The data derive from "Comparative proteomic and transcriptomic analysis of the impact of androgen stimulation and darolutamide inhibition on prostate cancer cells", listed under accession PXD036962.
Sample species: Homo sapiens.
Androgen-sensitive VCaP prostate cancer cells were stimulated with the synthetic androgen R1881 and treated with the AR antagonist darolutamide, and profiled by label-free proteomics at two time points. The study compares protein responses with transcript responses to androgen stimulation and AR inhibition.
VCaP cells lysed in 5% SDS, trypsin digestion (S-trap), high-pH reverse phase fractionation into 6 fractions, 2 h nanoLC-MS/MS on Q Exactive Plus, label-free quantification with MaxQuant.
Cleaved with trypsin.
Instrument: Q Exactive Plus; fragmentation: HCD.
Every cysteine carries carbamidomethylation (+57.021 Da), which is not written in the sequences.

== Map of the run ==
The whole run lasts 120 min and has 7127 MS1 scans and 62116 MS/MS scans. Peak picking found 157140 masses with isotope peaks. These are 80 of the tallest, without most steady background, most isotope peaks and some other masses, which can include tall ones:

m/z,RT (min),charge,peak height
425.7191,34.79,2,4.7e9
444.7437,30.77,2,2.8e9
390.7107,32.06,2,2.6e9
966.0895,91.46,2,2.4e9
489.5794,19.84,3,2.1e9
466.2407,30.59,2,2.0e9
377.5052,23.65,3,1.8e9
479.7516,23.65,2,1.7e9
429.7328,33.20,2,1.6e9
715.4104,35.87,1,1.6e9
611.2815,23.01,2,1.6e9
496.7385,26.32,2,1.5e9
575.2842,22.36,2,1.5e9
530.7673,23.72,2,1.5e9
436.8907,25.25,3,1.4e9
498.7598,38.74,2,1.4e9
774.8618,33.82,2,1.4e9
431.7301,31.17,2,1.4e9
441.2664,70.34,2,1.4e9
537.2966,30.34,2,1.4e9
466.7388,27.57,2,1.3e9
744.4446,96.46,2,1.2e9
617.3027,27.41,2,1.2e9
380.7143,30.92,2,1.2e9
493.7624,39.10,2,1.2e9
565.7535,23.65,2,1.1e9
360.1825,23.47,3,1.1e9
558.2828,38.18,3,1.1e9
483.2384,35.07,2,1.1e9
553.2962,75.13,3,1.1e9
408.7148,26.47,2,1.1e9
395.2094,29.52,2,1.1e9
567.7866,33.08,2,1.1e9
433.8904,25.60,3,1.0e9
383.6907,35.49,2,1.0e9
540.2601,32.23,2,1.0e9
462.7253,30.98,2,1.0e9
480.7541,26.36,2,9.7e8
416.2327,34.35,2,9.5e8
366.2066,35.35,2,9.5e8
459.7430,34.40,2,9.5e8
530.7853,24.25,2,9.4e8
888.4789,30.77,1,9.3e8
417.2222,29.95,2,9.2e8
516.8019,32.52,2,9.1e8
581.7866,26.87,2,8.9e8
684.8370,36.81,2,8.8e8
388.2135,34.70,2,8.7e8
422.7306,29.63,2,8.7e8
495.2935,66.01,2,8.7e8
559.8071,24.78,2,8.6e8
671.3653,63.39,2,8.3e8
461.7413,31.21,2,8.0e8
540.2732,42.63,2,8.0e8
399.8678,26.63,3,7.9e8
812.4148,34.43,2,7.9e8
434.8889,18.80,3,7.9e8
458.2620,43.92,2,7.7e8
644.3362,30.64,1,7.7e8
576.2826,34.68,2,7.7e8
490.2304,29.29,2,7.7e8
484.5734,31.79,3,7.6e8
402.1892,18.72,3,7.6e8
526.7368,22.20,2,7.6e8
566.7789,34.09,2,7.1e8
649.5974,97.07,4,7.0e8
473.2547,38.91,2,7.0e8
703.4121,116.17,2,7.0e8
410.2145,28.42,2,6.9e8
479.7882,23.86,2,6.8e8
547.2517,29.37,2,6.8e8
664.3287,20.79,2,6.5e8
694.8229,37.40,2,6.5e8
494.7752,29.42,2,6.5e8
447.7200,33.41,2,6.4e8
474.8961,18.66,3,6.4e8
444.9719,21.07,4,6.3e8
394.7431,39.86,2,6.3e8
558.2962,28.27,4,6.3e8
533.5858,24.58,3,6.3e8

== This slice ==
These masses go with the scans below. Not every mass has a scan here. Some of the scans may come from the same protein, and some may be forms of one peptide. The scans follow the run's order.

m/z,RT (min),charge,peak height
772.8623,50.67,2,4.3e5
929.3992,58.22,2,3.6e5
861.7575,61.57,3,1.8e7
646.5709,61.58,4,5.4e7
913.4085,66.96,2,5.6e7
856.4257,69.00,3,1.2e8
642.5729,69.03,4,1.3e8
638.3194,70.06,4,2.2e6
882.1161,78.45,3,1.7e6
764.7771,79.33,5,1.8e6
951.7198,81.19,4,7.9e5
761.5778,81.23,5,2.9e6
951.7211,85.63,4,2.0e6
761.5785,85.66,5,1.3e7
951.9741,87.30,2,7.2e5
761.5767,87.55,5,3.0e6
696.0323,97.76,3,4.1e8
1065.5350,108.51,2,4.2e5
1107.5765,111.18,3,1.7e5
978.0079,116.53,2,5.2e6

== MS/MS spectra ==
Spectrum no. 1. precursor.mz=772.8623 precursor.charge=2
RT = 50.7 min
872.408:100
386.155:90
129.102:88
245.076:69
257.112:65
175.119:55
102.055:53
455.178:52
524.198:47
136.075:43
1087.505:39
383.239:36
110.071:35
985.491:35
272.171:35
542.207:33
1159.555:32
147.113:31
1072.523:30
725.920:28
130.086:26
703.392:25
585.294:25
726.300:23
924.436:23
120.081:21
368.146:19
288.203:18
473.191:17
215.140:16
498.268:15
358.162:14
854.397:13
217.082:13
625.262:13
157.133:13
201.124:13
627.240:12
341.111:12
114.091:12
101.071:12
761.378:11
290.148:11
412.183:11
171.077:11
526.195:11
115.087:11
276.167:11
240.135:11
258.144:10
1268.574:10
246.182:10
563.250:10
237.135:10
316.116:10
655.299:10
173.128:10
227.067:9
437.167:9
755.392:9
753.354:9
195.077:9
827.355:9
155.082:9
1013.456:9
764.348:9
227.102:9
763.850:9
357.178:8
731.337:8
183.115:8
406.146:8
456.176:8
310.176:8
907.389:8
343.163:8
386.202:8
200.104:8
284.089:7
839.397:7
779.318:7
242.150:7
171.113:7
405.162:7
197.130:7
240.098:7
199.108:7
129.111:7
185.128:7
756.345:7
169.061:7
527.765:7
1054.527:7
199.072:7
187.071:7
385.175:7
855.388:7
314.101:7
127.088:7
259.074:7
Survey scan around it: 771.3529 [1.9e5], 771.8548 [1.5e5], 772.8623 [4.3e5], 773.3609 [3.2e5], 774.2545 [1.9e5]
Top hit: (fo)-IDESSLTGESDHVK (85%)
Protein: Plasma membrane calcium-transporting ATPase 1 (ATP2B1, P20020) (or a close relative)
Peak identities: 147.113 y1 | 246.182 y2 | 383.239 y3 | 498.268 y4 | 585.294 y5 | 872.408 y8 | 985.491 y9 | 1072.523 y10 | 1159.555 y11 | 257.112 b2 | 386.155 b3 | 473.191 b4 | 129.102 y1-H2O | 130.086 y1-NH3 | 753.354 y7-H2O | 854.397 y8-H2O | 855.388 y8-NH3 | 527.765 y10-H2O^2 | 368.146 b3-H2O | 455.178 b4-H2O | 542.207 b5-H2O | 756.345 b7-H2O | 114.091 a1 | 358.162 a3 | 763.850 precursor-H2O^2 | 764.348 precursor-NH3^2 | 169.061 internal GE-H2O | 173.128 internal SL-CO | 187.071 internal GE | 197.130 internal LT-H2O | 199.072 internal ES-H2O | 201.124 internal SL | 215.140 internal LT | 217.082 internal ES | 227.067 internal DE-H2O | 237.135 internal HV | 245.076 internal DE | 102.055 imm(E) | 110.071 imm(H)

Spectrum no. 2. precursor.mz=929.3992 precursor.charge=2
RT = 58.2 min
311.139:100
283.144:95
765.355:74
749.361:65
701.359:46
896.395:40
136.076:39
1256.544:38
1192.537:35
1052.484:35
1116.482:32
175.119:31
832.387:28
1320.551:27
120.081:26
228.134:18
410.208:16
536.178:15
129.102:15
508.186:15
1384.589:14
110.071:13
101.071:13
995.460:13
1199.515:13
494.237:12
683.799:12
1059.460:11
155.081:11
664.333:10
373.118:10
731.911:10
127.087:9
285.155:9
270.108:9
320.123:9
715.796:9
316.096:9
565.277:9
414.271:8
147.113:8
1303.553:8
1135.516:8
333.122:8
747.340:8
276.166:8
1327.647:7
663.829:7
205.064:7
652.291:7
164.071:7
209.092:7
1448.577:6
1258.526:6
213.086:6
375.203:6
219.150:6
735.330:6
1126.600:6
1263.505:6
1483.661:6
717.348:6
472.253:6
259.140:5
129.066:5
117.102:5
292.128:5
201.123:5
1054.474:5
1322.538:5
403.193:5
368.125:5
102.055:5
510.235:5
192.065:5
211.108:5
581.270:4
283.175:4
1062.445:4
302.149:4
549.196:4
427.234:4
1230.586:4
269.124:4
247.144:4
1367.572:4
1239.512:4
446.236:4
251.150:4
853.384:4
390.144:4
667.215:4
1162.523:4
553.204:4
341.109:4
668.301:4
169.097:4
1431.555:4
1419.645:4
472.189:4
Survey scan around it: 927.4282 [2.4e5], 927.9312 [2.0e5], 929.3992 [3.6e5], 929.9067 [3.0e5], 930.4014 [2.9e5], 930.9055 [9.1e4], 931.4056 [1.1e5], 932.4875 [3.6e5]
Top hit: YFVQGM(ox)GYMPSASM(ox)TR (95%)
Protein: Protein NDRG1 (NDRG1, Q92597)
Peak identities: 175.119 y1 | 276.166 y2 | 510.235 y4 | 581.270 y5 | 668.301 y6 | 765.355 y7 | 896.395 y8 | 1059.460 y9 | 1116.482 y10 | 1263.505 y11 | 1320.551 y12 | 311.139 b2 | 410.208 b3 | 259.140 y2-NH3 | 446.236 y4-CH4SO | 701.359 y7-CH4SO | 747.340 y7-H2O | 995.460 y9-CH4SO | 1052.484 y10-CH4SO | 1199.515 y11-CH4SO | 1256.544 y12-CH4SO | 1384.589 y13-CH4SO | 1431.555 y13-NH3 | 715.796 y13-H2O^2 | 1483.661 y14-CH4SO | 283.144 a2 | 205.064 internal GM(ox) | 219.150 internal FV-CO | 228.134 internal VQ | 247.144 internal FV | 285.155 internal VQG | 333.122 internal QGM(ox) | 368.125 internal M(ox)GY | 375.203 internal FVQ | 390.144 internal QGM(ox)G | 101.071 imm(Q) | 120.081 imm(F) | 136.076 imm(Y)

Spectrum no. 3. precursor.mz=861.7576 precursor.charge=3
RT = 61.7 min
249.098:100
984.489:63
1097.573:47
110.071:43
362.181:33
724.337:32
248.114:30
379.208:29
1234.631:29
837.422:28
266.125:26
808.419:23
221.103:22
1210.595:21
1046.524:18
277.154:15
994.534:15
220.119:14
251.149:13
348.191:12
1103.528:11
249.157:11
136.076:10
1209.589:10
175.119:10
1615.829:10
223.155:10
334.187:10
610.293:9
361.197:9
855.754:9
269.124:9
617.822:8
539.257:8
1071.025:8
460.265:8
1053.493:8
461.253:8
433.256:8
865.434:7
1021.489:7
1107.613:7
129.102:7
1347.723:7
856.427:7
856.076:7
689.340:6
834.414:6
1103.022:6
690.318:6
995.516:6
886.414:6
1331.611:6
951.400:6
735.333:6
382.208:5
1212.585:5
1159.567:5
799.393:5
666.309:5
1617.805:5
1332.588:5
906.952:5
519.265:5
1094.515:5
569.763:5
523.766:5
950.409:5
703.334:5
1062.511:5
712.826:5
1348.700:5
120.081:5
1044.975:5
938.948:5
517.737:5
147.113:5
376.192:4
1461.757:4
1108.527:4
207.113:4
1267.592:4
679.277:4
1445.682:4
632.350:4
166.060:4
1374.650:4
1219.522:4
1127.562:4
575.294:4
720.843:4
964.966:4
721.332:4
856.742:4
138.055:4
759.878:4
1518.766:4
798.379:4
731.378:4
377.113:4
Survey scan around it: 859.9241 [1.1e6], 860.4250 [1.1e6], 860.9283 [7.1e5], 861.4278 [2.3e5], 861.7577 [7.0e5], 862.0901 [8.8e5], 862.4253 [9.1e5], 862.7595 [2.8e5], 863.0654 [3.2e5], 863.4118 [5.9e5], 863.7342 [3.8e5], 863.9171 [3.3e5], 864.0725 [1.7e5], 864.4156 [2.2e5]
Top hit: QHIVNDM(ox)NPGNLHLFINAYNSR (99%)
Protein: Protein NDRG1 (NDRG1, Q92597)
Peak identities: 175.119 y1 | 376.192 y3 | 539.257 y4 | 610.293 y5 | 724.337 y6 | 837.422 y7 | 984.489 y8 | 1097.573 y9 | 1234.631 y10 | 617.822 y10^2 | 1347.723 y11 | 1461.757 y12 | 731.378 y12^2 | 1518.766 y13 | 1615.829 y14 | 808.419 y14^2 | 865.434 y15^2 | 1053.493 y18^2 | 1103.022 y19^2 | 1159.567 y20^2 | 266.125 b2 | 379.208 b3 | 1021.489 y18-CH4SO^2 | 1044.975 y18-NH3^2 | 1071.025 y19-CH4SO^2 | 1094.515 y19-NH3^2 | 248.114 b2-H2O | 249.098 b2-NH3 | 361.197 b3-H2O | 362.181 b3-NH3 | 460.265 b4-H2O | 461.253 b4-NH3 | 575.294 b5-NH3 | 689.340 b6-H2O | 690.318 b6-NH3 | 950.409 b8-H2O | 951.400 b8-NH3 | 1219.522 b11-NH3 | 1331.611 b12-H2O | 1332.588 b12-NH3 | 666.309 b12-H2O^2 | 735.333 b13-NH3^2 | 855.754 precursor-H2O^3 | 856.076 precursor-NH3^3 | 223.155 internal HI-CO | 251.149 internal HI | 269.124 internal NPG | 377.113 internal NDM(ox) | 382.208 internal PGNL | 519.265 internal PGNLH | 632.350 internal PGNLHL | 110.071 imm(H) | 120.081 imm(F) | 136.076 imm(Y) | 1103.528 y19^2 iso1

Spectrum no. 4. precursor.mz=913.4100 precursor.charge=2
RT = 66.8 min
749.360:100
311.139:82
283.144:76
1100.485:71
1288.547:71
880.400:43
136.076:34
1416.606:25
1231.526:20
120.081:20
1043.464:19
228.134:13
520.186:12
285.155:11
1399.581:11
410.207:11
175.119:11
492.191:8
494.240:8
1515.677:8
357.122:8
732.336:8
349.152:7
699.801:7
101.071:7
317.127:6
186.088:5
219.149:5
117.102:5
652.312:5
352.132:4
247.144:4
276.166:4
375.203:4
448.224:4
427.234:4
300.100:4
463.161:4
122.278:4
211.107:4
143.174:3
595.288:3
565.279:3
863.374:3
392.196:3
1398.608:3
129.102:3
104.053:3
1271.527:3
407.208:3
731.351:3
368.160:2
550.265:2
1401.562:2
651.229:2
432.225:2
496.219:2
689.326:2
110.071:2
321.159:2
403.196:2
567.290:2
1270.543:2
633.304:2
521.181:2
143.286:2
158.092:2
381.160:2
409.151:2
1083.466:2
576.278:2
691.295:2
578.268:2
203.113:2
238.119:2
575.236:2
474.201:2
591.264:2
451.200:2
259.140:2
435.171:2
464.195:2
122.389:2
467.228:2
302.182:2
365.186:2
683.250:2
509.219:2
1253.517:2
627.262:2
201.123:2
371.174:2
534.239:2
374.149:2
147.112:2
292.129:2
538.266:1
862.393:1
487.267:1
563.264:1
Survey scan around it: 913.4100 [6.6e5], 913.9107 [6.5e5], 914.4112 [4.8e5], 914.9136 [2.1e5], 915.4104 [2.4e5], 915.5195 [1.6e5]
Relative to scan 2, this peptide measures about 31.98 Da lighter. The peaks in common include scan 2's b2, b3, y1 and y2. Shifted by that mass: scan 2's y11 to 1231.526, y12 to 1288.547.
Top hit: YFVQGMGYMPSASMTR (99%)
Protein: Protein NDRG1 (NDRG1, Q92597)
Peak identities: 175.119 y1 | 276.166 y2 | 407.208 y3 | 494.240 y4 | 565.279 y5 | 652.312 y6 | 749.360 y7 | 880.400 y8 | 1043.464 y9 | 1100.485 y10 | 1231.526 y11 | 1288.547 y12 | 1416.606 y13 | 1515.677 y14 | 311.139 b2 | 410.207 b3 | 538.266 b4 | 595.288 b5 | 158.092 y1-NH3 | 259.140 y2-NH3 | 731.351 y7-H2O | 732.336 y7-NH3 | 862.393 y8-H2O | 863.374 y8-NH3 | 1083.466 y10-NH3 | 1270.543 y12-H2O | 1271.527 y12-NH3 | 1399.581 y13-NH3 | 699.801 y13-H2O^2 | 392.196 b3-H2O | 283.144 a2 | 567.290 a5 | 186.088 internal QG | 219.149 internal FV-CO | 228.134 internal VQ | 247.144 internal FV | 285.155 internal VQG | 317.127 internal QGM | 352.132 internal MGY | 374.149 internal QGMG | 375.203 internal FVQ | 409.151 internal GMGY | 432.225 internal FVQG | 474.201 internal PSASM | 101.071 imm(Q) | 104.053 imm(M) | 120.081 imm(F) | 136.076 imm(Y)

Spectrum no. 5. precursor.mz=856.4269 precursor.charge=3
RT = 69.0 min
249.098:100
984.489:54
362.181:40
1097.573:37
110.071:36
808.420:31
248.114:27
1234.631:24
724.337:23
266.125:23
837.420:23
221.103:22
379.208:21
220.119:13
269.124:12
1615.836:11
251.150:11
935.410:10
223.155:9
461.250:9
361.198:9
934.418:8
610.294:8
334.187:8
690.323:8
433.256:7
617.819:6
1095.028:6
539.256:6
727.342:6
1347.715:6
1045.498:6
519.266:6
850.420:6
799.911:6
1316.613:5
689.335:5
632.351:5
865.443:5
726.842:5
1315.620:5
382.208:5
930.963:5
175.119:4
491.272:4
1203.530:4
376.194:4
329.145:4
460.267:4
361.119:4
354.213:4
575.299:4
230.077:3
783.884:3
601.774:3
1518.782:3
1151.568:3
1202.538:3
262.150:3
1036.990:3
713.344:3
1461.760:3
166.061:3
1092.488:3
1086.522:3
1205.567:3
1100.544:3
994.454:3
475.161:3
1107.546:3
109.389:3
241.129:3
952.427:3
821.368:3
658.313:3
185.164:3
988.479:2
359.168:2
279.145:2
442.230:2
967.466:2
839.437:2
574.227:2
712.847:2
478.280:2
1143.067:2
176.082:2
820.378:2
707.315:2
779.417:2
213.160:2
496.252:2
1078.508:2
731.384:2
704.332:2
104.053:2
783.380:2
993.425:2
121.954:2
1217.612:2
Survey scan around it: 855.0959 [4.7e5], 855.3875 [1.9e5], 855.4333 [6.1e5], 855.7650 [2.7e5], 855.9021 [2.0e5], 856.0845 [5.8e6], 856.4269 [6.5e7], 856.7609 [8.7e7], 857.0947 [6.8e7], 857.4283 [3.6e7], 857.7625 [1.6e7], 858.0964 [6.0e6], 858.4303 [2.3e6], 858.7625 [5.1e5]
Compared with scan 3, this peptide measures about 15.99 Da lighter. The peaks in common include scan 3's y10^2, y11, y12, y12^2, y13, y14, y14^2 and y15^2. Moved by the same mass, divided by the ion's charge: scan 3's y18^2 to 1045.498, y19^2 to 1095.028, y20^2 to 1151.568.
Top hit: QHIVNDMNPGNLHLFINAYNSR (99%)
Protein: Protein NDRG1 (NDRG1, Q92597)
Peak identities: 175.119 y1 | 262.150 y2 | 376.194 y3 | 539.256 y4 | 610.294 y5 | 724.337 y6 | 837.420 y7 | 984.489 y8 | 1097.573 y9 | 1234.631 y10 | 617.819 y10^2 | 1347.715 y11 | 1461.760 y12 | 731.384 y12^2 | 1518.782 y13 | 1615.836 y14 | 808.420 y14^2 | 865.443 y15^2 | 930.963 y16^2 | 988.479 y17^2 | 1045.498 y18^2 | 1095.028 y19^2 | 1151.568 y20^2 | 266.125 b2 | 379.208 b3 | 478.280 b4 | 952.427 b8 | 359.168 y3-NH3 | 707.315 y6-NH3 | 967.466 y8-NH3 | 1217.612 y10-NH3 | 799.911 y14-NH3^2 | 1036.990 y18-NH3^2 | 1086.522 y19-NH3^2 | 1143.067 y20-NH3^2 | 248.114 b2-H2O | 249.098 b2-NH3 | 361.198 b3-H2O | 362.181 b3-NH3 | 460.267 b4-H2O | 461.250 b4-NH3 | 575.299 b5-NH3 | 689.335 b6-H2O | 690.323 b6-NH3 | 820.378 b7-H2O | 821.368 b7-NH3 | 934.418 b8-H2O | 935.410 b8-NH3 | 1202.538 b11-H2O | 1203.530 b11-NH3 | 601.774 b11-H2O^2 | 1315.620 b12-H2O | 1316.613 b12-NH3 | 658.313 b12-H2O^2 | 726.842 b13-H2O^2 | 727.342 b13-NH3^2 | 783.380 b14-H2O^2 | 783.884 b14-NH3^2 | 850.420 precursor-H2O^3 | 185.164 internal IV-CO | 213.160 internal IV | 223.155 internal HI-CO | 230.077 internal ND | 251.150 internal HI | 269.124 internal NPG | 329.145 internal VND | 361.119 internal NDM | 382.208 internal PGNL | 442.230 internal IVND | 475.161 internal NDMN | 519.266 internal PGNLH | 632.351 internal PGNLHL | 104.053 imm(M) | 110.071 imm(H)

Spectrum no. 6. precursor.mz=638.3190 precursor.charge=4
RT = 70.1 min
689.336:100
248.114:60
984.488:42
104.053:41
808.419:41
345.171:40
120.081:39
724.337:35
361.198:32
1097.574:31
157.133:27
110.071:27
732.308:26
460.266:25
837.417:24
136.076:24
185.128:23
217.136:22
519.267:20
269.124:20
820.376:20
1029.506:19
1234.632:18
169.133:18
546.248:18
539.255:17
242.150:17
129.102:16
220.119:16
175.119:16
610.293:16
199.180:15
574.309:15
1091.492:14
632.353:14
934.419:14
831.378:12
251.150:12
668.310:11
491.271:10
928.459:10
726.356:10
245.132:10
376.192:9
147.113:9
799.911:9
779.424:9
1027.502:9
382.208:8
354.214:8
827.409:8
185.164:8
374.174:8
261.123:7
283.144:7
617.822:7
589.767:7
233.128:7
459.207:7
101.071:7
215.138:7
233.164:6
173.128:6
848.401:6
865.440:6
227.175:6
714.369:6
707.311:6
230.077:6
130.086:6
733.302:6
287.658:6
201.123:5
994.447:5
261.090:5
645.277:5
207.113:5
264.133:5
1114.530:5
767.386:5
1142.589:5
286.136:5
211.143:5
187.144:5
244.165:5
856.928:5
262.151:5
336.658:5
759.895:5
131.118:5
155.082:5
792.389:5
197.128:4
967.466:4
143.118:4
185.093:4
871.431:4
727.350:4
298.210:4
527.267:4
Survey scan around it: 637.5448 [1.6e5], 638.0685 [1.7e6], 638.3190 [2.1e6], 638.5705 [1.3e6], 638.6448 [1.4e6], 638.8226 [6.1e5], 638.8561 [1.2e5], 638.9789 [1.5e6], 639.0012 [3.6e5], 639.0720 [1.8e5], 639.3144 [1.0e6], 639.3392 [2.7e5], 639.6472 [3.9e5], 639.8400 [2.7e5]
Relative to scan 5, this peptide measures about 17.01 Da lighter. Shared peaks include scan 5's y6, y7, y8, y9, y10, y10^2, y14^2 and y15^2.
Top hit: (pyro)-QHIVNDMNPGNLHLFINAYNSR (90%)
Protein: Protein NDRG1 (NDRG1, Q92597)
Peak identities: 175.119 y1 | 262.151 y2 | 376.192 y3 | 539.255 y4 | 610.293 y5 | 724.337 y6 | 837.417 y7 | 984.488 y8 | 1097.574 y9 | 1234.632 y10 | 617.822 y10^2 | 759.895 y13^2 | 808.419 y14^2 | 865.440 y15^2 | 261.123 y4-H2O^2 | 707.311 y6-NH3 | 967.466 y8-NH3 | 799.911 y14-NH3^2 | 856.928 y15-NH3^2 | 336.658 b6-H2O^2 | 848.401 b15-H2O^2 | 269.124 internal NPG | 382.208 internal PGNL | 519.267 internal PGNLH | 632.353 internal PGNLHL | 101.071 imm(Q) | 104.053 imm(M) | 110.071 imm(H) | 120.081 imm(F) | 136.076 imm(Y)
Likely co-fragmented peptide: ALIQYFSPYVSADM(ox)HR [z=3] - 185.128 b2 | 298.210 b3 | 645.277 y5 | 732.308 y6 | 831.378 y7 | 994.447 y8 | 1091.492 y9

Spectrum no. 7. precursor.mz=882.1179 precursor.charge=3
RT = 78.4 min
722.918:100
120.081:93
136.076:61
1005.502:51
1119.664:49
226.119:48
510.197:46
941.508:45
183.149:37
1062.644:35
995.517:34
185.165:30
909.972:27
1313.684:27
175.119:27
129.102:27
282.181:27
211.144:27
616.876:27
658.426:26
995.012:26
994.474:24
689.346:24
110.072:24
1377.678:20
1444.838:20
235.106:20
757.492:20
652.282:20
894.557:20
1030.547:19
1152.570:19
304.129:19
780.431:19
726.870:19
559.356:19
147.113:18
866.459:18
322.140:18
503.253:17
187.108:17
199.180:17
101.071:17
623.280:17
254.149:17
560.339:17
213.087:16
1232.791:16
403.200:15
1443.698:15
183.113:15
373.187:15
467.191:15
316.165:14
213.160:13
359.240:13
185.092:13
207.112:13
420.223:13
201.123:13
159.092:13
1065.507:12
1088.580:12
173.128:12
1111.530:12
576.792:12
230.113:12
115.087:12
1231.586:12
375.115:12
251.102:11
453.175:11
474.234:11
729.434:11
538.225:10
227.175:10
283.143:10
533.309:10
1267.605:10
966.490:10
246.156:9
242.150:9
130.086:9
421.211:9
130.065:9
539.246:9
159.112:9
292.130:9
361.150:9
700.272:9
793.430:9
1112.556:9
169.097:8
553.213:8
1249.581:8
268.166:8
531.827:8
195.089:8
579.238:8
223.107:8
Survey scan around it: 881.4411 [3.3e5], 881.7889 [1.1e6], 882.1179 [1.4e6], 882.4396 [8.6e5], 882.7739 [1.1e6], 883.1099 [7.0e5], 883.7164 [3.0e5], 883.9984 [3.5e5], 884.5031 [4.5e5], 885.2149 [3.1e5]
Top hit: VSFSYAGLSGDDPDLGPAHVVTVIAR selected as M+1 (90%)
Protein: Transmembrane protein 43 (TMEM43, Q9BTV4)
Peak identities: 175.119 y1 | 246.156 y2 | 359.240 y3 | 559.356 y5 | 658.426 y6 | 757.492 y7 | 894.557 y8 | 1062.644 y10 | 531.827 y10^2 | 1119.664 y11 | 560.339 y11^2 | 616.876 y12^2 | 1444.838 y14 | 722.918 y14^2 | 780.431 y15^2 | 866.459 y17^2 | 909.972 y18^2 | 1030.547 y21^2 | 187.108 b2 | 421.211 b4 | 169.097 b2-H2O | 316.165 b3-H2O | 403.200 b4-H2O | 159.112 a2 | 226.119 internal GPA | 242.150 internal AGL | 268.166 internal LGP | 292.130 internal YAG | 304.129 internal SFS-H2O | 322.140 internal SFS | 375.115 internal SGDD | 110.072 imm(H) | 120.081 imm(F) | 136.076 imm(Y)

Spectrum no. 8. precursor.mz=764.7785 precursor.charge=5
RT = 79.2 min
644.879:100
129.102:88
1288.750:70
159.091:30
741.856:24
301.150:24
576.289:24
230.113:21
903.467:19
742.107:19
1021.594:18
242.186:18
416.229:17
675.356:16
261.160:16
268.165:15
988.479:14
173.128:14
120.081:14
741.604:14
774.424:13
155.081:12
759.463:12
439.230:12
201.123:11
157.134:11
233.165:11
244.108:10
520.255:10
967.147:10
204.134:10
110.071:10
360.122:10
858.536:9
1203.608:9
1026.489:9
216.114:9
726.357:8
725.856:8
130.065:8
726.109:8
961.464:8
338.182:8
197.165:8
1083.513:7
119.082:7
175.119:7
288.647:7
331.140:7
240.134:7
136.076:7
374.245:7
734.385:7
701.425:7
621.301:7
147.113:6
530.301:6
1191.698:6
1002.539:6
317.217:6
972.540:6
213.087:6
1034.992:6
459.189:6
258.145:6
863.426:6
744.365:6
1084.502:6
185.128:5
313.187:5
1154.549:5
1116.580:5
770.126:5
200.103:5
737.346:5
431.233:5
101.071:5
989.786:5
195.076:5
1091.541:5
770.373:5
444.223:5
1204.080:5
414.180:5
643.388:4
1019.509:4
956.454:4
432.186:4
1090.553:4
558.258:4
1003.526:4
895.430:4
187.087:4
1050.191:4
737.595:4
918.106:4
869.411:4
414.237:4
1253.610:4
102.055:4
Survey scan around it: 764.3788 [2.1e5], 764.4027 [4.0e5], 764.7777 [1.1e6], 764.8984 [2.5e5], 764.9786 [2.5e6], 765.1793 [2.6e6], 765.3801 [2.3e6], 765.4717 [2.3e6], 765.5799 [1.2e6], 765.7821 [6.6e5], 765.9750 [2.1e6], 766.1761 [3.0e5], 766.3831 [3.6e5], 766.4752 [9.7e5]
Top hit: ISGWTQALPDM(ox)VVSHLFGKEEM(ox)QSNVEVVHTYR (99%)
Protein: Protein NDRG1 (NDRG1, Q92597)
Peak identities: 175.119 y1 | 338.182 y2 | 439.230 y3 | 576.289 y4 | 288.647 y4^2 | 675.356 y5 | 774.424 y6 | 903.467 y7 | 1002.539 y8 | 1116.580 y9 | 1203.608 y10 | 961.464 y16^2 | 1034.992 y17^2 | 1091.541 y18^2 | 988.479 y25^3 | 201.123 b2 | 258.145 b3 | 444.223 b4 | 744.365 b7 | 240.134 b3-H2O | 726.357 b7-H2O | 173.128 a2 | 416.229 a4 | 301.150 internal TQA | 313.187 internal QAL | 331.140 internal SGW | 360.122 internal PDM(ox) | 414.237 internal TQAL | 432.186 internal SGWT | 459.189 internal PDM(ox)V | 558.258 internal PDM(ox)VV | 101.071 imm(Q) | 102.055 imm(E) | 110.071 imm(H) | 120.081 imm(F) | 136.076 imm(Y) | 159.091 imm(W)

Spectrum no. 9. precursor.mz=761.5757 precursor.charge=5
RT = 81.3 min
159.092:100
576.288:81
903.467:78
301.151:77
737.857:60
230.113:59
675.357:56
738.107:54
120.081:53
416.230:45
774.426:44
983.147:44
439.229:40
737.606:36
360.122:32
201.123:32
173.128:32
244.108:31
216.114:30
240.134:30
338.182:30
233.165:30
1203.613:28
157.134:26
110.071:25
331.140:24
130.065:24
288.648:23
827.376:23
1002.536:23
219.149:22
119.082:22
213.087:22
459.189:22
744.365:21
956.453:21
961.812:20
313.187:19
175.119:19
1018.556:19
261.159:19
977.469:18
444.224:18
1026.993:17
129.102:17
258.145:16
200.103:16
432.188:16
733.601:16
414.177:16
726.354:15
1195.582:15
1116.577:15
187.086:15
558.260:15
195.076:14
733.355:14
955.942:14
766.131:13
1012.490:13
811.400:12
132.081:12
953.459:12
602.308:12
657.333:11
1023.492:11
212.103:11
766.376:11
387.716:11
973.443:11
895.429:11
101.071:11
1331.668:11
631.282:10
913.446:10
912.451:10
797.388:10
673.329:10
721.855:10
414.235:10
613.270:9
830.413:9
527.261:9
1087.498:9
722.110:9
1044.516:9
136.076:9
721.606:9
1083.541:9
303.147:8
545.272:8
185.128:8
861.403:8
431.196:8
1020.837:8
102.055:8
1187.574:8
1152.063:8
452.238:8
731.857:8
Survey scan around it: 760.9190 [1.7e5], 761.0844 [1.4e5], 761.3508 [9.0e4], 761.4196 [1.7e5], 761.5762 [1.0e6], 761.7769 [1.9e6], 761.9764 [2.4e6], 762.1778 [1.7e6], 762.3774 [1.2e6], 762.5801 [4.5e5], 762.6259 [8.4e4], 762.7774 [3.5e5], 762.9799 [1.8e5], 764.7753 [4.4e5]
Relative to scan 8, the neutral mass is about 16.01 Da lighter. The peaks in common include scan 8's y4, y4^2, y5, y6, y7, y8, y9 and y10. Moved by the same mass, divided by the ion's charge: that scan's y16^2 to 953.459, y17^2 to 1026.993, y18^2 to 1083.541, y25^3 to 983.147.
Top hit: ISGWTQALPDM(ox)VVSHLFGKEEMQSNVEVVHTYR (99%)
Protein: Protein NDRG1 (NDRG1, Q92597)
Peak identities: 175.119 y1 | 338.182 y2 | 439.229 y3 | 576.288 y4 | 288.648 y4^2 | 675.357 y5 | 774.426 y6 | 387.716 y6^2 | 903.467 y7 | 452.238 y7^2 | 1002.536 y8 | 1116.577 y9 | 1203.613 y10 | 602.308 y10^2 | 1331.668 y11 | 731.857 y12^2 | 953.459 y16^2 | 1026.993 y17^2 | 1083.541 y18^2 | 1152.063 y19^2 | 1195.582 y20^2 | 797.388 y20^3 | 830.413 y21^3 | 912.451 y23^3 | 983.147 y25^3 | 1020.837 y26^3 | 1044.516 y27^3 | 201.123 b2 | 258.145 b3 | 444.224 b4 | 545.272 b5 | 673.329 b6 | 744.365 b7 | 657.333 y11-H2O^2 | 240.134 b3-H2O | 527.261 b5-H2O | 726.354 b7-H2O | 173.128 a2 | 416.230 a4 | 157.134 internal AL-CO | 185.128 internal AL | 200.103 internal QA | 212.103 internal TQ-H2O | 213.087 internal PD | 216.114 internal GW-CO | 230.113 internal TQ | 233.165 internal LF-CO | 244.108 internal GW | 261.159 internal LF | 301.151 internal TQA | 313.187 internal QAL | 331.140 internal SGW | 360.122 internal PDM(ox) | 414.235 internal TQAL | 432.188 internal SGWT | 459.189 internal PDM(ox)V | 558.260 internal PDM(ox)VV | 101.071 imm(Q) | 102.055 imm(E) | 110.071 imm(H) | 120.081 imm(F) | 136.076 imm(Y) | 159.092 imm(W)

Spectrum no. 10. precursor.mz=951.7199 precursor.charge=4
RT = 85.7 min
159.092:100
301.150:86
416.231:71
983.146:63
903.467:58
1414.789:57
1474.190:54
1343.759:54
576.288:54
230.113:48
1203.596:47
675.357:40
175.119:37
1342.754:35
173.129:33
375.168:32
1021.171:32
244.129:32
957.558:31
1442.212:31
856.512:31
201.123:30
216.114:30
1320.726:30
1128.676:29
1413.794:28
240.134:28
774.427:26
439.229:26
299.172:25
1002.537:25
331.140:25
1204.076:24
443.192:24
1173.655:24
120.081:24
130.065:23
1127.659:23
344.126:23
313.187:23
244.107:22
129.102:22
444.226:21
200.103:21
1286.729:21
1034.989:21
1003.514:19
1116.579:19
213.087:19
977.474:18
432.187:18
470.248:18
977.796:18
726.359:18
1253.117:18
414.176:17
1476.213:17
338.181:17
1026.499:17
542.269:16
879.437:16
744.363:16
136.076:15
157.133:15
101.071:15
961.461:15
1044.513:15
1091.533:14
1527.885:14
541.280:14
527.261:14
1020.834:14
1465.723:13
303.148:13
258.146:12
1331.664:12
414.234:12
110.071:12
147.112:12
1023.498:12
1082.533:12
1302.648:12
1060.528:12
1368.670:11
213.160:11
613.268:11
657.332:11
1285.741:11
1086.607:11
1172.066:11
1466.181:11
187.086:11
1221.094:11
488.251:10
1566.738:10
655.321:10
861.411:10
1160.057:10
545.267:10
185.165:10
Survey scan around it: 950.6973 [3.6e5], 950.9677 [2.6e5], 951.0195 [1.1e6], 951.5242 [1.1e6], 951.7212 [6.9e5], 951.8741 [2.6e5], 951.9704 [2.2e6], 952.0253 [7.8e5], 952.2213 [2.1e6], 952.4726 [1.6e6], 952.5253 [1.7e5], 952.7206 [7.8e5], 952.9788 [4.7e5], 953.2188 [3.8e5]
The same neutral mass as scan 9, in a different charge state, but 4 min later. A modification may sit on another residue here, which would move the fragments between the two sites. Shared peaks include scan 9's y7, y8, y9, y10, y11, y25^3, y26^3 and y27^3.
Top hit: ISGWTQALPDMVVSHLFGKEEM(ox)QSNVEVVHTYR (99%)
Protein: Protein NDRG1 (NDRG1, Q92597)
Peak identities: 175.119 y1 | 338.181 y2 | 439.229 y3 | 576.288 y4 | 675.357 y5 | 774.427 y6 | 903.467 y7 | 1002.537 y8 | 1116.579 y9 | 1203.596 y10 | 1331.664 y11 | 961.461 y16^2 | 1034.989 y17^2 | 1091.533 y18^2 | 1160.057 y19^2 | 1253.117 y21^2 | 1302.648 y22^2 | 1474.190 y25^2 | 983.146 y25^3 | 1020.834 y26^3 | 1044.513 y27^3 | 201.123 b2 | 258.146 b3 | 444.226 b4 | 545.267 b5 | 744.363 b7 | 657.332 y11-H2O^2 | 1082.533 y18-H2O^2 | 240.134 b3-H2O | 527.261 b5-H2O | 655.321 b6-H2O | 726.359 b7-H2O | 1442.212 b26-H2O^2 | 173.129 a2 | 416.231 a4 | 200.103 internal QA | 213.087 internal PD | 216.114 internal GW-CO | 230.113 internal TQ | 244.107 internal GW | 301.150 internal TQA | 313.187 internal QAL | 331.140 internal SGW | 344.126 internal PDM | 414.234 internal TQAL | 432.187 internal SGWT | 101.071 imm(Q) | 110.071 imm(H) | 120.081 imm(F) | 136.076 imm(Y) | 159.092 imm(W) | 1021.171 y26^3 iso1
Likely co-fragmented peptide: SVGMIAGGTGITPMLQVIR [z=2] - 244.129 b3 | 375.168 b4 | 488.251 b5 | 856.512 y7 | 957.558 y8 | 1127.659 y10 | 1342.754 y13 | 1413.794 y14

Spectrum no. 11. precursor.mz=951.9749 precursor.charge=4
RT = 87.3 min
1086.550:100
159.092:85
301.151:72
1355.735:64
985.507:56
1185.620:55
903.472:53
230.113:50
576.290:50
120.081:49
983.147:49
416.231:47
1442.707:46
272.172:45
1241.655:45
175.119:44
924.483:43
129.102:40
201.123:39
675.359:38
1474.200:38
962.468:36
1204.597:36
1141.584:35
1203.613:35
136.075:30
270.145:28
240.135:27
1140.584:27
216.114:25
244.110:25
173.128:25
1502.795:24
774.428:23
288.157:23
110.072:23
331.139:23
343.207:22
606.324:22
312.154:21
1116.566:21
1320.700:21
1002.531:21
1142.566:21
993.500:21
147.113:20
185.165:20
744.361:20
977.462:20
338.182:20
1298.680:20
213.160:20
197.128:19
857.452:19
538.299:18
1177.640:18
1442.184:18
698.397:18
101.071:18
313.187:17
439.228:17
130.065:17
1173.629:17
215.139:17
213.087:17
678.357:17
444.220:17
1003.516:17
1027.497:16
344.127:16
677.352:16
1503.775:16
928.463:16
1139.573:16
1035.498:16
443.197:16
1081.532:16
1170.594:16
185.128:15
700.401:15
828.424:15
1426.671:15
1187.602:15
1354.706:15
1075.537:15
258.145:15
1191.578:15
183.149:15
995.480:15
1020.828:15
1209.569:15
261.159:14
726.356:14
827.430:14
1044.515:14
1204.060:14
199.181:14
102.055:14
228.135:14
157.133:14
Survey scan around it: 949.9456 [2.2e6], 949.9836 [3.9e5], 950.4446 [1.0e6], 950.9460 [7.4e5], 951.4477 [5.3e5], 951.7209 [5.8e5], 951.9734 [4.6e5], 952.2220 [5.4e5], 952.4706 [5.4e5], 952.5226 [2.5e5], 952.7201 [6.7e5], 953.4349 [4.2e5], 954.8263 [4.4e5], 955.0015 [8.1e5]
Top hit: ISGWTQALPDMVVSHLFGKEEM(ox)QSNVEVVHTYR selected as M+1 (60%); or ISGWTQALPDM(ox)VVSHLFGKEEMQSNVEVVHTYR selected as M+1 (35%)
The doubt is over which residue is modified.
Protein: Protein NDRG1 (NDRG1, Q92597)
Peak identities for the leading candidate: 175.119 y1 | 338.182 y2 | 439.228 y3 | 576.290 y4 | 675.359 y5 | 774.428 y6 | 903.472 y7 | 1002.531 y8 | 1116.566 y9 | 1203.613 y10 | 1474.200 y25^2 | 983.147 y25^3 | 1020.828 y26^3 | 1044.515 y27^3 | 201.123 b2 | 258.145 b3 | 444.220 b4 | 744.361 b7 | 857.452 b8 | 985.507 y8-NH3 | 1185.620 y10-H2O | 240.135 b3-H2O | 726.356 b7-H2O | 1442.184 b26-H2O^2 | 1442.707 b26-NH3^2 | 173.128 a2 | 416.231 a4 | 301.151 internal TQA | 313.187 internal QAL | 331.139 internal SGW | 344.127 internal PDM | 443.197 internal PDMV | 101.071 imm(Q) | 102.055 imm(E) | 110.072 imm(H) | 120.081 imm(F) | 136.075 imm(Y) | 159.092 imm(W)

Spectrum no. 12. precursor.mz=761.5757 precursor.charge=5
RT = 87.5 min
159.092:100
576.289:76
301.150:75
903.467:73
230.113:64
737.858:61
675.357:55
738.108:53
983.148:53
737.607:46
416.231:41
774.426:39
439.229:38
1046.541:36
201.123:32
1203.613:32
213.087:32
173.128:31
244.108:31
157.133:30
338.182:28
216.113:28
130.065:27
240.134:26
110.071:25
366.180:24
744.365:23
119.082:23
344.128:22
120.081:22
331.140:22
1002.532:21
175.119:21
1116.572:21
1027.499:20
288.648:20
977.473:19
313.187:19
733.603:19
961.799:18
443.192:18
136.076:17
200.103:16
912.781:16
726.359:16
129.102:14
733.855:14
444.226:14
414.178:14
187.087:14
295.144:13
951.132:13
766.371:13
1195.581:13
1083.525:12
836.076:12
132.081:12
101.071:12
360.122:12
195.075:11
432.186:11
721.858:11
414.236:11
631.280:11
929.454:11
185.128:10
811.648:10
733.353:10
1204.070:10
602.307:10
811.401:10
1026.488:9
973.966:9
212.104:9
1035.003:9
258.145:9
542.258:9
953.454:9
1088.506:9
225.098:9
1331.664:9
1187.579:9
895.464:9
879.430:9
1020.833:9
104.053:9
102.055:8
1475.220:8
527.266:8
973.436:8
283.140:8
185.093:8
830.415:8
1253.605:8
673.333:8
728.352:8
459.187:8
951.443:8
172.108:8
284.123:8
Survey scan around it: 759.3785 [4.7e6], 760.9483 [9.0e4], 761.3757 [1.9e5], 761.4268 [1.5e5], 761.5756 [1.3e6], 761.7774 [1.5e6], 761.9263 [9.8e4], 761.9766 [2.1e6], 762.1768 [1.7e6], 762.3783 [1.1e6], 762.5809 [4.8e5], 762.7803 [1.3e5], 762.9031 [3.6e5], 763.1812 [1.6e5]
The same precursor as scan 9, but 6 min later. The peaks in common include scan 9's y10^2, y11, y16^2, y18^2, y20^2, y21^3, y25^3 and y26^3.
Top hit: ISGWTQALPDM(ox)VVSHLFGKEEMQSNVEVVHTYR (98%)
Protein: Protein NDRG1 (NDRG1, Q92597)
Peak identities: 175.119 y1 | 338.182 y2 | 439.229 y3 | 576.289 y4 | 288.648 y4^2 | 675.357 y5 | 774.426 y6 | 903.467 y7 | 1002.532 y8 | 1116.572 y9 | 1203.613 y10 | 602.307 y10^2 | 1331.664 y11 | 953.454 y16^2 | 1083.525 y18^2 | 1195.581 y20^2 | 830.415 y21^3 | 983.148 y25^3 | 1020.833 y26^3 | 201.123 b2 | 258.145 b3 | 444.226 b4 | 673.333 b6 | 744.365 b7 | 240.134 b3-H2O | 527.266 b5-H2O | 726.359 b7-H2O | 173.128 a2 | 416.231 a4 | 157.133 internal AL-CO | 172.108 internal QA-CO | 185.093 internal PD-CO | 185.128 internal AL | 200.103 internal QA | 212.104 internal TQ-H2O | 213.087 internal PD | 216.113 internal GW-CO | 225.098 internal SH | 230.113 internal TQ | 244.108 internal GW | 283.140 internal TQA-H2O | 301.150 internal TQA | 313.187 internal QAL | 331.140 internal SGW | 360.122 internal PDM(ox) | 414.236 internal TQAL | 432.186 internal SGWT | 101.071 imm(Q) | 102.055 imm(E) | 104.053 imm(M) | 110.071 imm(H) | 120.081 imm(F) | 136.076 imm(Y) | 159.092 imm(W)

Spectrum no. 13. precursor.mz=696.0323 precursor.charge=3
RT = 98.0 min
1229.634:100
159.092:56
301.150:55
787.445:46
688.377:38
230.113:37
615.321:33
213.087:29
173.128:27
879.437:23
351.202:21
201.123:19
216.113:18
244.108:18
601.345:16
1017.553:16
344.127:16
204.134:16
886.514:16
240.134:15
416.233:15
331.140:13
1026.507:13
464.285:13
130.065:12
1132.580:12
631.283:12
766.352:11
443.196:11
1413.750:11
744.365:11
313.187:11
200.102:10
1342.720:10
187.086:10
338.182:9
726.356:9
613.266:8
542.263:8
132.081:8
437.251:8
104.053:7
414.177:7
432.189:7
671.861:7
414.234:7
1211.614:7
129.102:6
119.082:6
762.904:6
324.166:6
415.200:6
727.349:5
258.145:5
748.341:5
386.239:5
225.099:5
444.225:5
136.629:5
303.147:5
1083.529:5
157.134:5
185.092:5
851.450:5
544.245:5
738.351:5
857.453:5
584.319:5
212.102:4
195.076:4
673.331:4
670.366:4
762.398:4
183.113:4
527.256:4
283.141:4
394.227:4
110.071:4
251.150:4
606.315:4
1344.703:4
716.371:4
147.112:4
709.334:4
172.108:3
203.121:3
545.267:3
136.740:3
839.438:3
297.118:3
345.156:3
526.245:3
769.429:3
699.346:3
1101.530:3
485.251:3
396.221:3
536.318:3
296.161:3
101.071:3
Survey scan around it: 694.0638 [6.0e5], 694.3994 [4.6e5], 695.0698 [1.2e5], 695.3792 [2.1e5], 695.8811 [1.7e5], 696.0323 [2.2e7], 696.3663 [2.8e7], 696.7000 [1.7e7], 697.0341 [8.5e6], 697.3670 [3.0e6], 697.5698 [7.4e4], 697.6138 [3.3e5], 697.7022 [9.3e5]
Relative to scan 9, this peptide measures about 1717.77 Da lighter. Recurring here: that scan's b2, b3, b4, b5, b6 and b7.
Top hit: ISGWTQALPDMVVSHLFGK (99%)
Protein: Protein NDRG1 (NDRG1, Q92597)
Peak identities: 147.112 y1 | 204.134 y2 | 351.202 y3 | 464.285 y4 | 601.345 y5 | 688.377 y6 | 787.445 y7 | 394.227 y7^2 | 886.514 y8 | 1017.553 y9 | 1132.580 y10 | 1229.634 y11 | 615.321 y11^2 | 1342.720 y12 | 671.861 y12^2 | 1413.750 y13 | 201.123 b2 | 258.145 b3 | 444.225 b4 | 545.267 b5 | 673.331 b6 | 744.365 b7 | 857.453 b8 | 129.102 y1-H2O | 584.319 y5-NH3 | 670.366 y6-H2O | 769.429 y7-H2O | 1211.614 y11-H2O | 606.315 y11-H2O^2 | 762.398 y14-H2O^2 | 762.904 y14-NH3^2 | 183.113 b2-H2O | 240.134 b3-H2O | 527.256 b5-H2O | 726.356 b7-H2O | 839.438 b8-H2O | 173.128 a2 | 716.371 a7 | 172.108 internal QA-CO | 185.092 internal PD-CO | 200.102 internal QA | 212.102 internal TQ-H2O | 213.087 internal PD | 216.113 internal GW-CO | 225.099 internal SH | 230.113 internal TQ | 244.108 internal GW | 251.150 internal HL | 283.141 internal TQA-H2O | 301.150 internal TQA | 313.187 internal QAL | 324.166 internal VSH | 331.140 internal SGW | 338.182 internal SHL | 344.127 internal PDM | 345.156 internal GWT | 414.234 internal TQAL | 432.189 internal SGWT | 437.251 internal VSHL | 443.196 internal PDMV | 485.251 internal SHLF | 542.263 internal PDMVV | 101.071 imm(Q) | 104.053 imm(M) | 110.071 imm(H) | 159.092 imm(W)

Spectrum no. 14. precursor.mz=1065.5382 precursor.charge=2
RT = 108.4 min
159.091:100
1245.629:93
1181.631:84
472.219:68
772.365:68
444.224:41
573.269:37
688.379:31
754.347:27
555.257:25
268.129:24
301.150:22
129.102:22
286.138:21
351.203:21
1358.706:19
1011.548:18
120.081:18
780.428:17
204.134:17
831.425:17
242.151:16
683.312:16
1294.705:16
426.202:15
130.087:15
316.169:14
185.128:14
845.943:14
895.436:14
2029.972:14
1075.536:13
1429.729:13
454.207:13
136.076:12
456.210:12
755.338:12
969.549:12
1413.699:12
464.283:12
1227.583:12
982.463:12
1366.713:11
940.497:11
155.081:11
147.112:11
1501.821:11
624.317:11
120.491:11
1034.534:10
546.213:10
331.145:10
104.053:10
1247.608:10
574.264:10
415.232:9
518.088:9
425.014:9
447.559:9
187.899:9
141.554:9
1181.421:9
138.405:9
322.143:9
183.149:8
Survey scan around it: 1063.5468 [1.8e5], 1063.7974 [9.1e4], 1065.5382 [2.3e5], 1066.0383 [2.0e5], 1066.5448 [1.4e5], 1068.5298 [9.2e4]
Against scan 13, the neutral mass is about 43.99 Da heavier. The peaks in common include scan 13's y1, y2, y3, y4 and y6.
Top hit: (fo)-ISGWTQALPDM(ox)VVSHLFGK (85%)
Protein: Protein NDRG1 (NDRG1, Q92597)
Peak identities: 147.112 y1 | 204.134 y2 | 351.203 y3 | 464.283 y4 | 688.379 y6 | 1245.629 y11 | 1358.706 y12 | 1429.729 y13 | 286.138 b3 | 472.219 b4 | 573.269 b5 | 772.365 b7 | 129.102 y1-H2O | 130.087 y1-NH3 | 969.549 y9-CH4SO | 1181.631 y11-CH4SO | 1294.705 y12-CH4SO | 268.129 b3-H2O | 454.207 b4-H2O | 555.257 b5-H2O | 683.312 b6-H2O | 754.347 b7-H2O | 755.338 b7-NH3 | 444.224 a4 | 185.128 internal AL | 301.150 internal TQA | 104.053 imm(M) | 120.081 imm(F) | 159.091 imm(W)

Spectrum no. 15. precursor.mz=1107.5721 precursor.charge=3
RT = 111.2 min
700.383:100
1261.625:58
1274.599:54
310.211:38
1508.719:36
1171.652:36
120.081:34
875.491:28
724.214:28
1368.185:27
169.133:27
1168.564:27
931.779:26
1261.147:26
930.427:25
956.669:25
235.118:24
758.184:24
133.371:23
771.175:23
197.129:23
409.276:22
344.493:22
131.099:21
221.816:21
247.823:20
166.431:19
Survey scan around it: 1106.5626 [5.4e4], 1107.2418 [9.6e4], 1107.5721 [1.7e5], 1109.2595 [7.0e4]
Top hit: MTGTPVLVALGDFLGGPLAPHPYQGEPPSMLR selected as M+2 (60%)
Protein: Kelch-like protein 42 (KLHL42, Q9P2K6), if the peptide is right
Peak identities: 1274.599 y11 | 1508.719 y13 | 1168.564 y22^2 | 700.383 b7 | 310.211 internal PVL | 120.081 imm(F)

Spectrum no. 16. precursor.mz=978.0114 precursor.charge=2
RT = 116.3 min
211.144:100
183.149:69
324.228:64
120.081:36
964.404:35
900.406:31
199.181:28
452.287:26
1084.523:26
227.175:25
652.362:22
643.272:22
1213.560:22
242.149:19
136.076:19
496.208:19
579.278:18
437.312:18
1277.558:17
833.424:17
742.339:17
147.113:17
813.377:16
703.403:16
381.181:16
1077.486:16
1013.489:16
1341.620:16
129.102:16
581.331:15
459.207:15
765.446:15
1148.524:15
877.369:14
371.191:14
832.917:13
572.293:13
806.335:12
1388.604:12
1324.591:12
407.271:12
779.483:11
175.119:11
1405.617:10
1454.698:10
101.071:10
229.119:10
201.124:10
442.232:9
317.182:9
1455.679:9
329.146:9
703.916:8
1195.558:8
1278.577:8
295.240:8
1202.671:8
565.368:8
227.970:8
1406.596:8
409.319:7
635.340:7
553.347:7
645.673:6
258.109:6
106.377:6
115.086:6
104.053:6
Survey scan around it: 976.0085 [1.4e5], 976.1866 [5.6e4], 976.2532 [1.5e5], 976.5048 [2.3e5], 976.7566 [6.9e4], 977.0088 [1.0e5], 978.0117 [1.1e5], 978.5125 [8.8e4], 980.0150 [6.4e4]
Top hit: LLPLLQEALSAYFDSM(ox)K (99%)
Protein: Exopolyphosphatase PRUNE1 (PRUNE1, Q86TP1)
Peak identities: 147.113 y1 | 381.181 y3 | 496.208 y4 | 643.272 y5 | 806.335 y6 | 877.369 y7 | 964.404 y8 | 1077.486 y9 | 1148.524 y10 | 1277.558 y11 | 1405.617 y12 | 227.175 b2 | 324.228 b3 | 437.312 b4 | 129.102 y1-H2O | 317.182 y3-CH4SO | 579.278 y5-CH4SO | 742.339 y6-CH4SO | 813.377 y7-CH4SO | 900.406 y8-CH4SO | 1013.489 y9-CH4SO | 1084.523 y10-CH4SO | 1341.620 y12-CH4SO | 1388.604 y12-NH3 | 199.181 a2 | 409.319 a4 | 329.146 internal QEA | 371.191 internal LQE | 452.287 internal PLLQ | 581.331 internal PLLQE | 652.362 internal PLLQEA | 101.071 imm(Q) | 104.053 imm(M) | 120.081 imm(F) | 136.076 imm(Y)

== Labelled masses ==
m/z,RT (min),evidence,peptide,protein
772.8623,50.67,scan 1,(fo)-IDESSLTGESDHVK,ATP2B1 (or a close relative)
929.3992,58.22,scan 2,YFVQGM(ox)GYMPSASM(ox)TR,NDRG1
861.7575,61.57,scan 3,QHIVNDM(ox)NPGNLHLFINAYNSR,NDRG1
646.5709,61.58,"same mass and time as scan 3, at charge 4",QHIVNDM(ox)NPGNLHLFINAYNSR,NDRG1
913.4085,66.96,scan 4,YFVQGMGYMPSASMTR,NDRG1
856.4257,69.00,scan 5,QHIVNDMNPGNLHLFINAYNSR,NDRG1
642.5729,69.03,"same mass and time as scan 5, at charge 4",QHIVNDMNPGNLHLFINAYNSR,NDRG1
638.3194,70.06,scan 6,(pyro)-QHIVNDMNPGNLHLFINAYNSR,NDRG1
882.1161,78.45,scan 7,VSFSYAGLSGDDPDLGPAHVVTVIAR selected as M+1,TMEM43
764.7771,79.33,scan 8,ISGWTQALPDM(ox)VVSHLFGKEEM(ox)QSNVEVVHTYR,NDRG1
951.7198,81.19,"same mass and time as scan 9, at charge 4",ISGWTQALPDM(ox)VVSHLFGKEEMQSNVEVVHTYR,NDRG1
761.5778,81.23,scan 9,ISGWTQALPDM(ox)VVSHLFGKEEMQSNVEVVHTYR,NDRG1
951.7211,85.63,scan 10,ISGWTQALPDMVVSHLFGKEEM(ox)QSNVEVVHTYR,NDRG1
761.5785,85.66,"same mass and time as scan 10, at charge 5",ISGWTQALPDMVVSHLFGKEEM(ox)QSNVEVVHTYR,NDRG1
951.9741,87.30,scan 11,ISGWTQALPDMVVSHLFGKEEM(ox)QSNVEVVHTYR selected as M+1 (site uncertain),NDRG1
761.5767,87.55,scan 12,ISGWTQALPDM(ox)VVSHLFGKEEMQSNVEVVHTYR,NDRG1
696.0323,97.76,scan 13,ISGWTQALPDMVVSHLFGK,NDRG1
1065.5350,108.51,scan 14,(fo)-ISGWTQALPDM(ox)VVSHLFGK,NDRG1
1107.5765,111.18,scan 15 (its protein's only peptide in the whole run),MTGTPVLVALGDFLGGPLAPHPYQGEPPSMLR selected as M+2 (uncertain),"KLHL42, if the peptide is right (rests on one peptide)"
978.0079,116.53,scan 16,LLPLLQEALSAYFDSM(ox)K,PRUNE1

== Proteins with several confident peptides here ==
- Scans 2, 3, 4, 5, 6, 8, 9, 10, 11, 12, 13 and 14: 4 peptides of Protein NDRG1 (NDRG1, Q92597). These scans cover residues 180-234 and 307-322 of its 394 residues.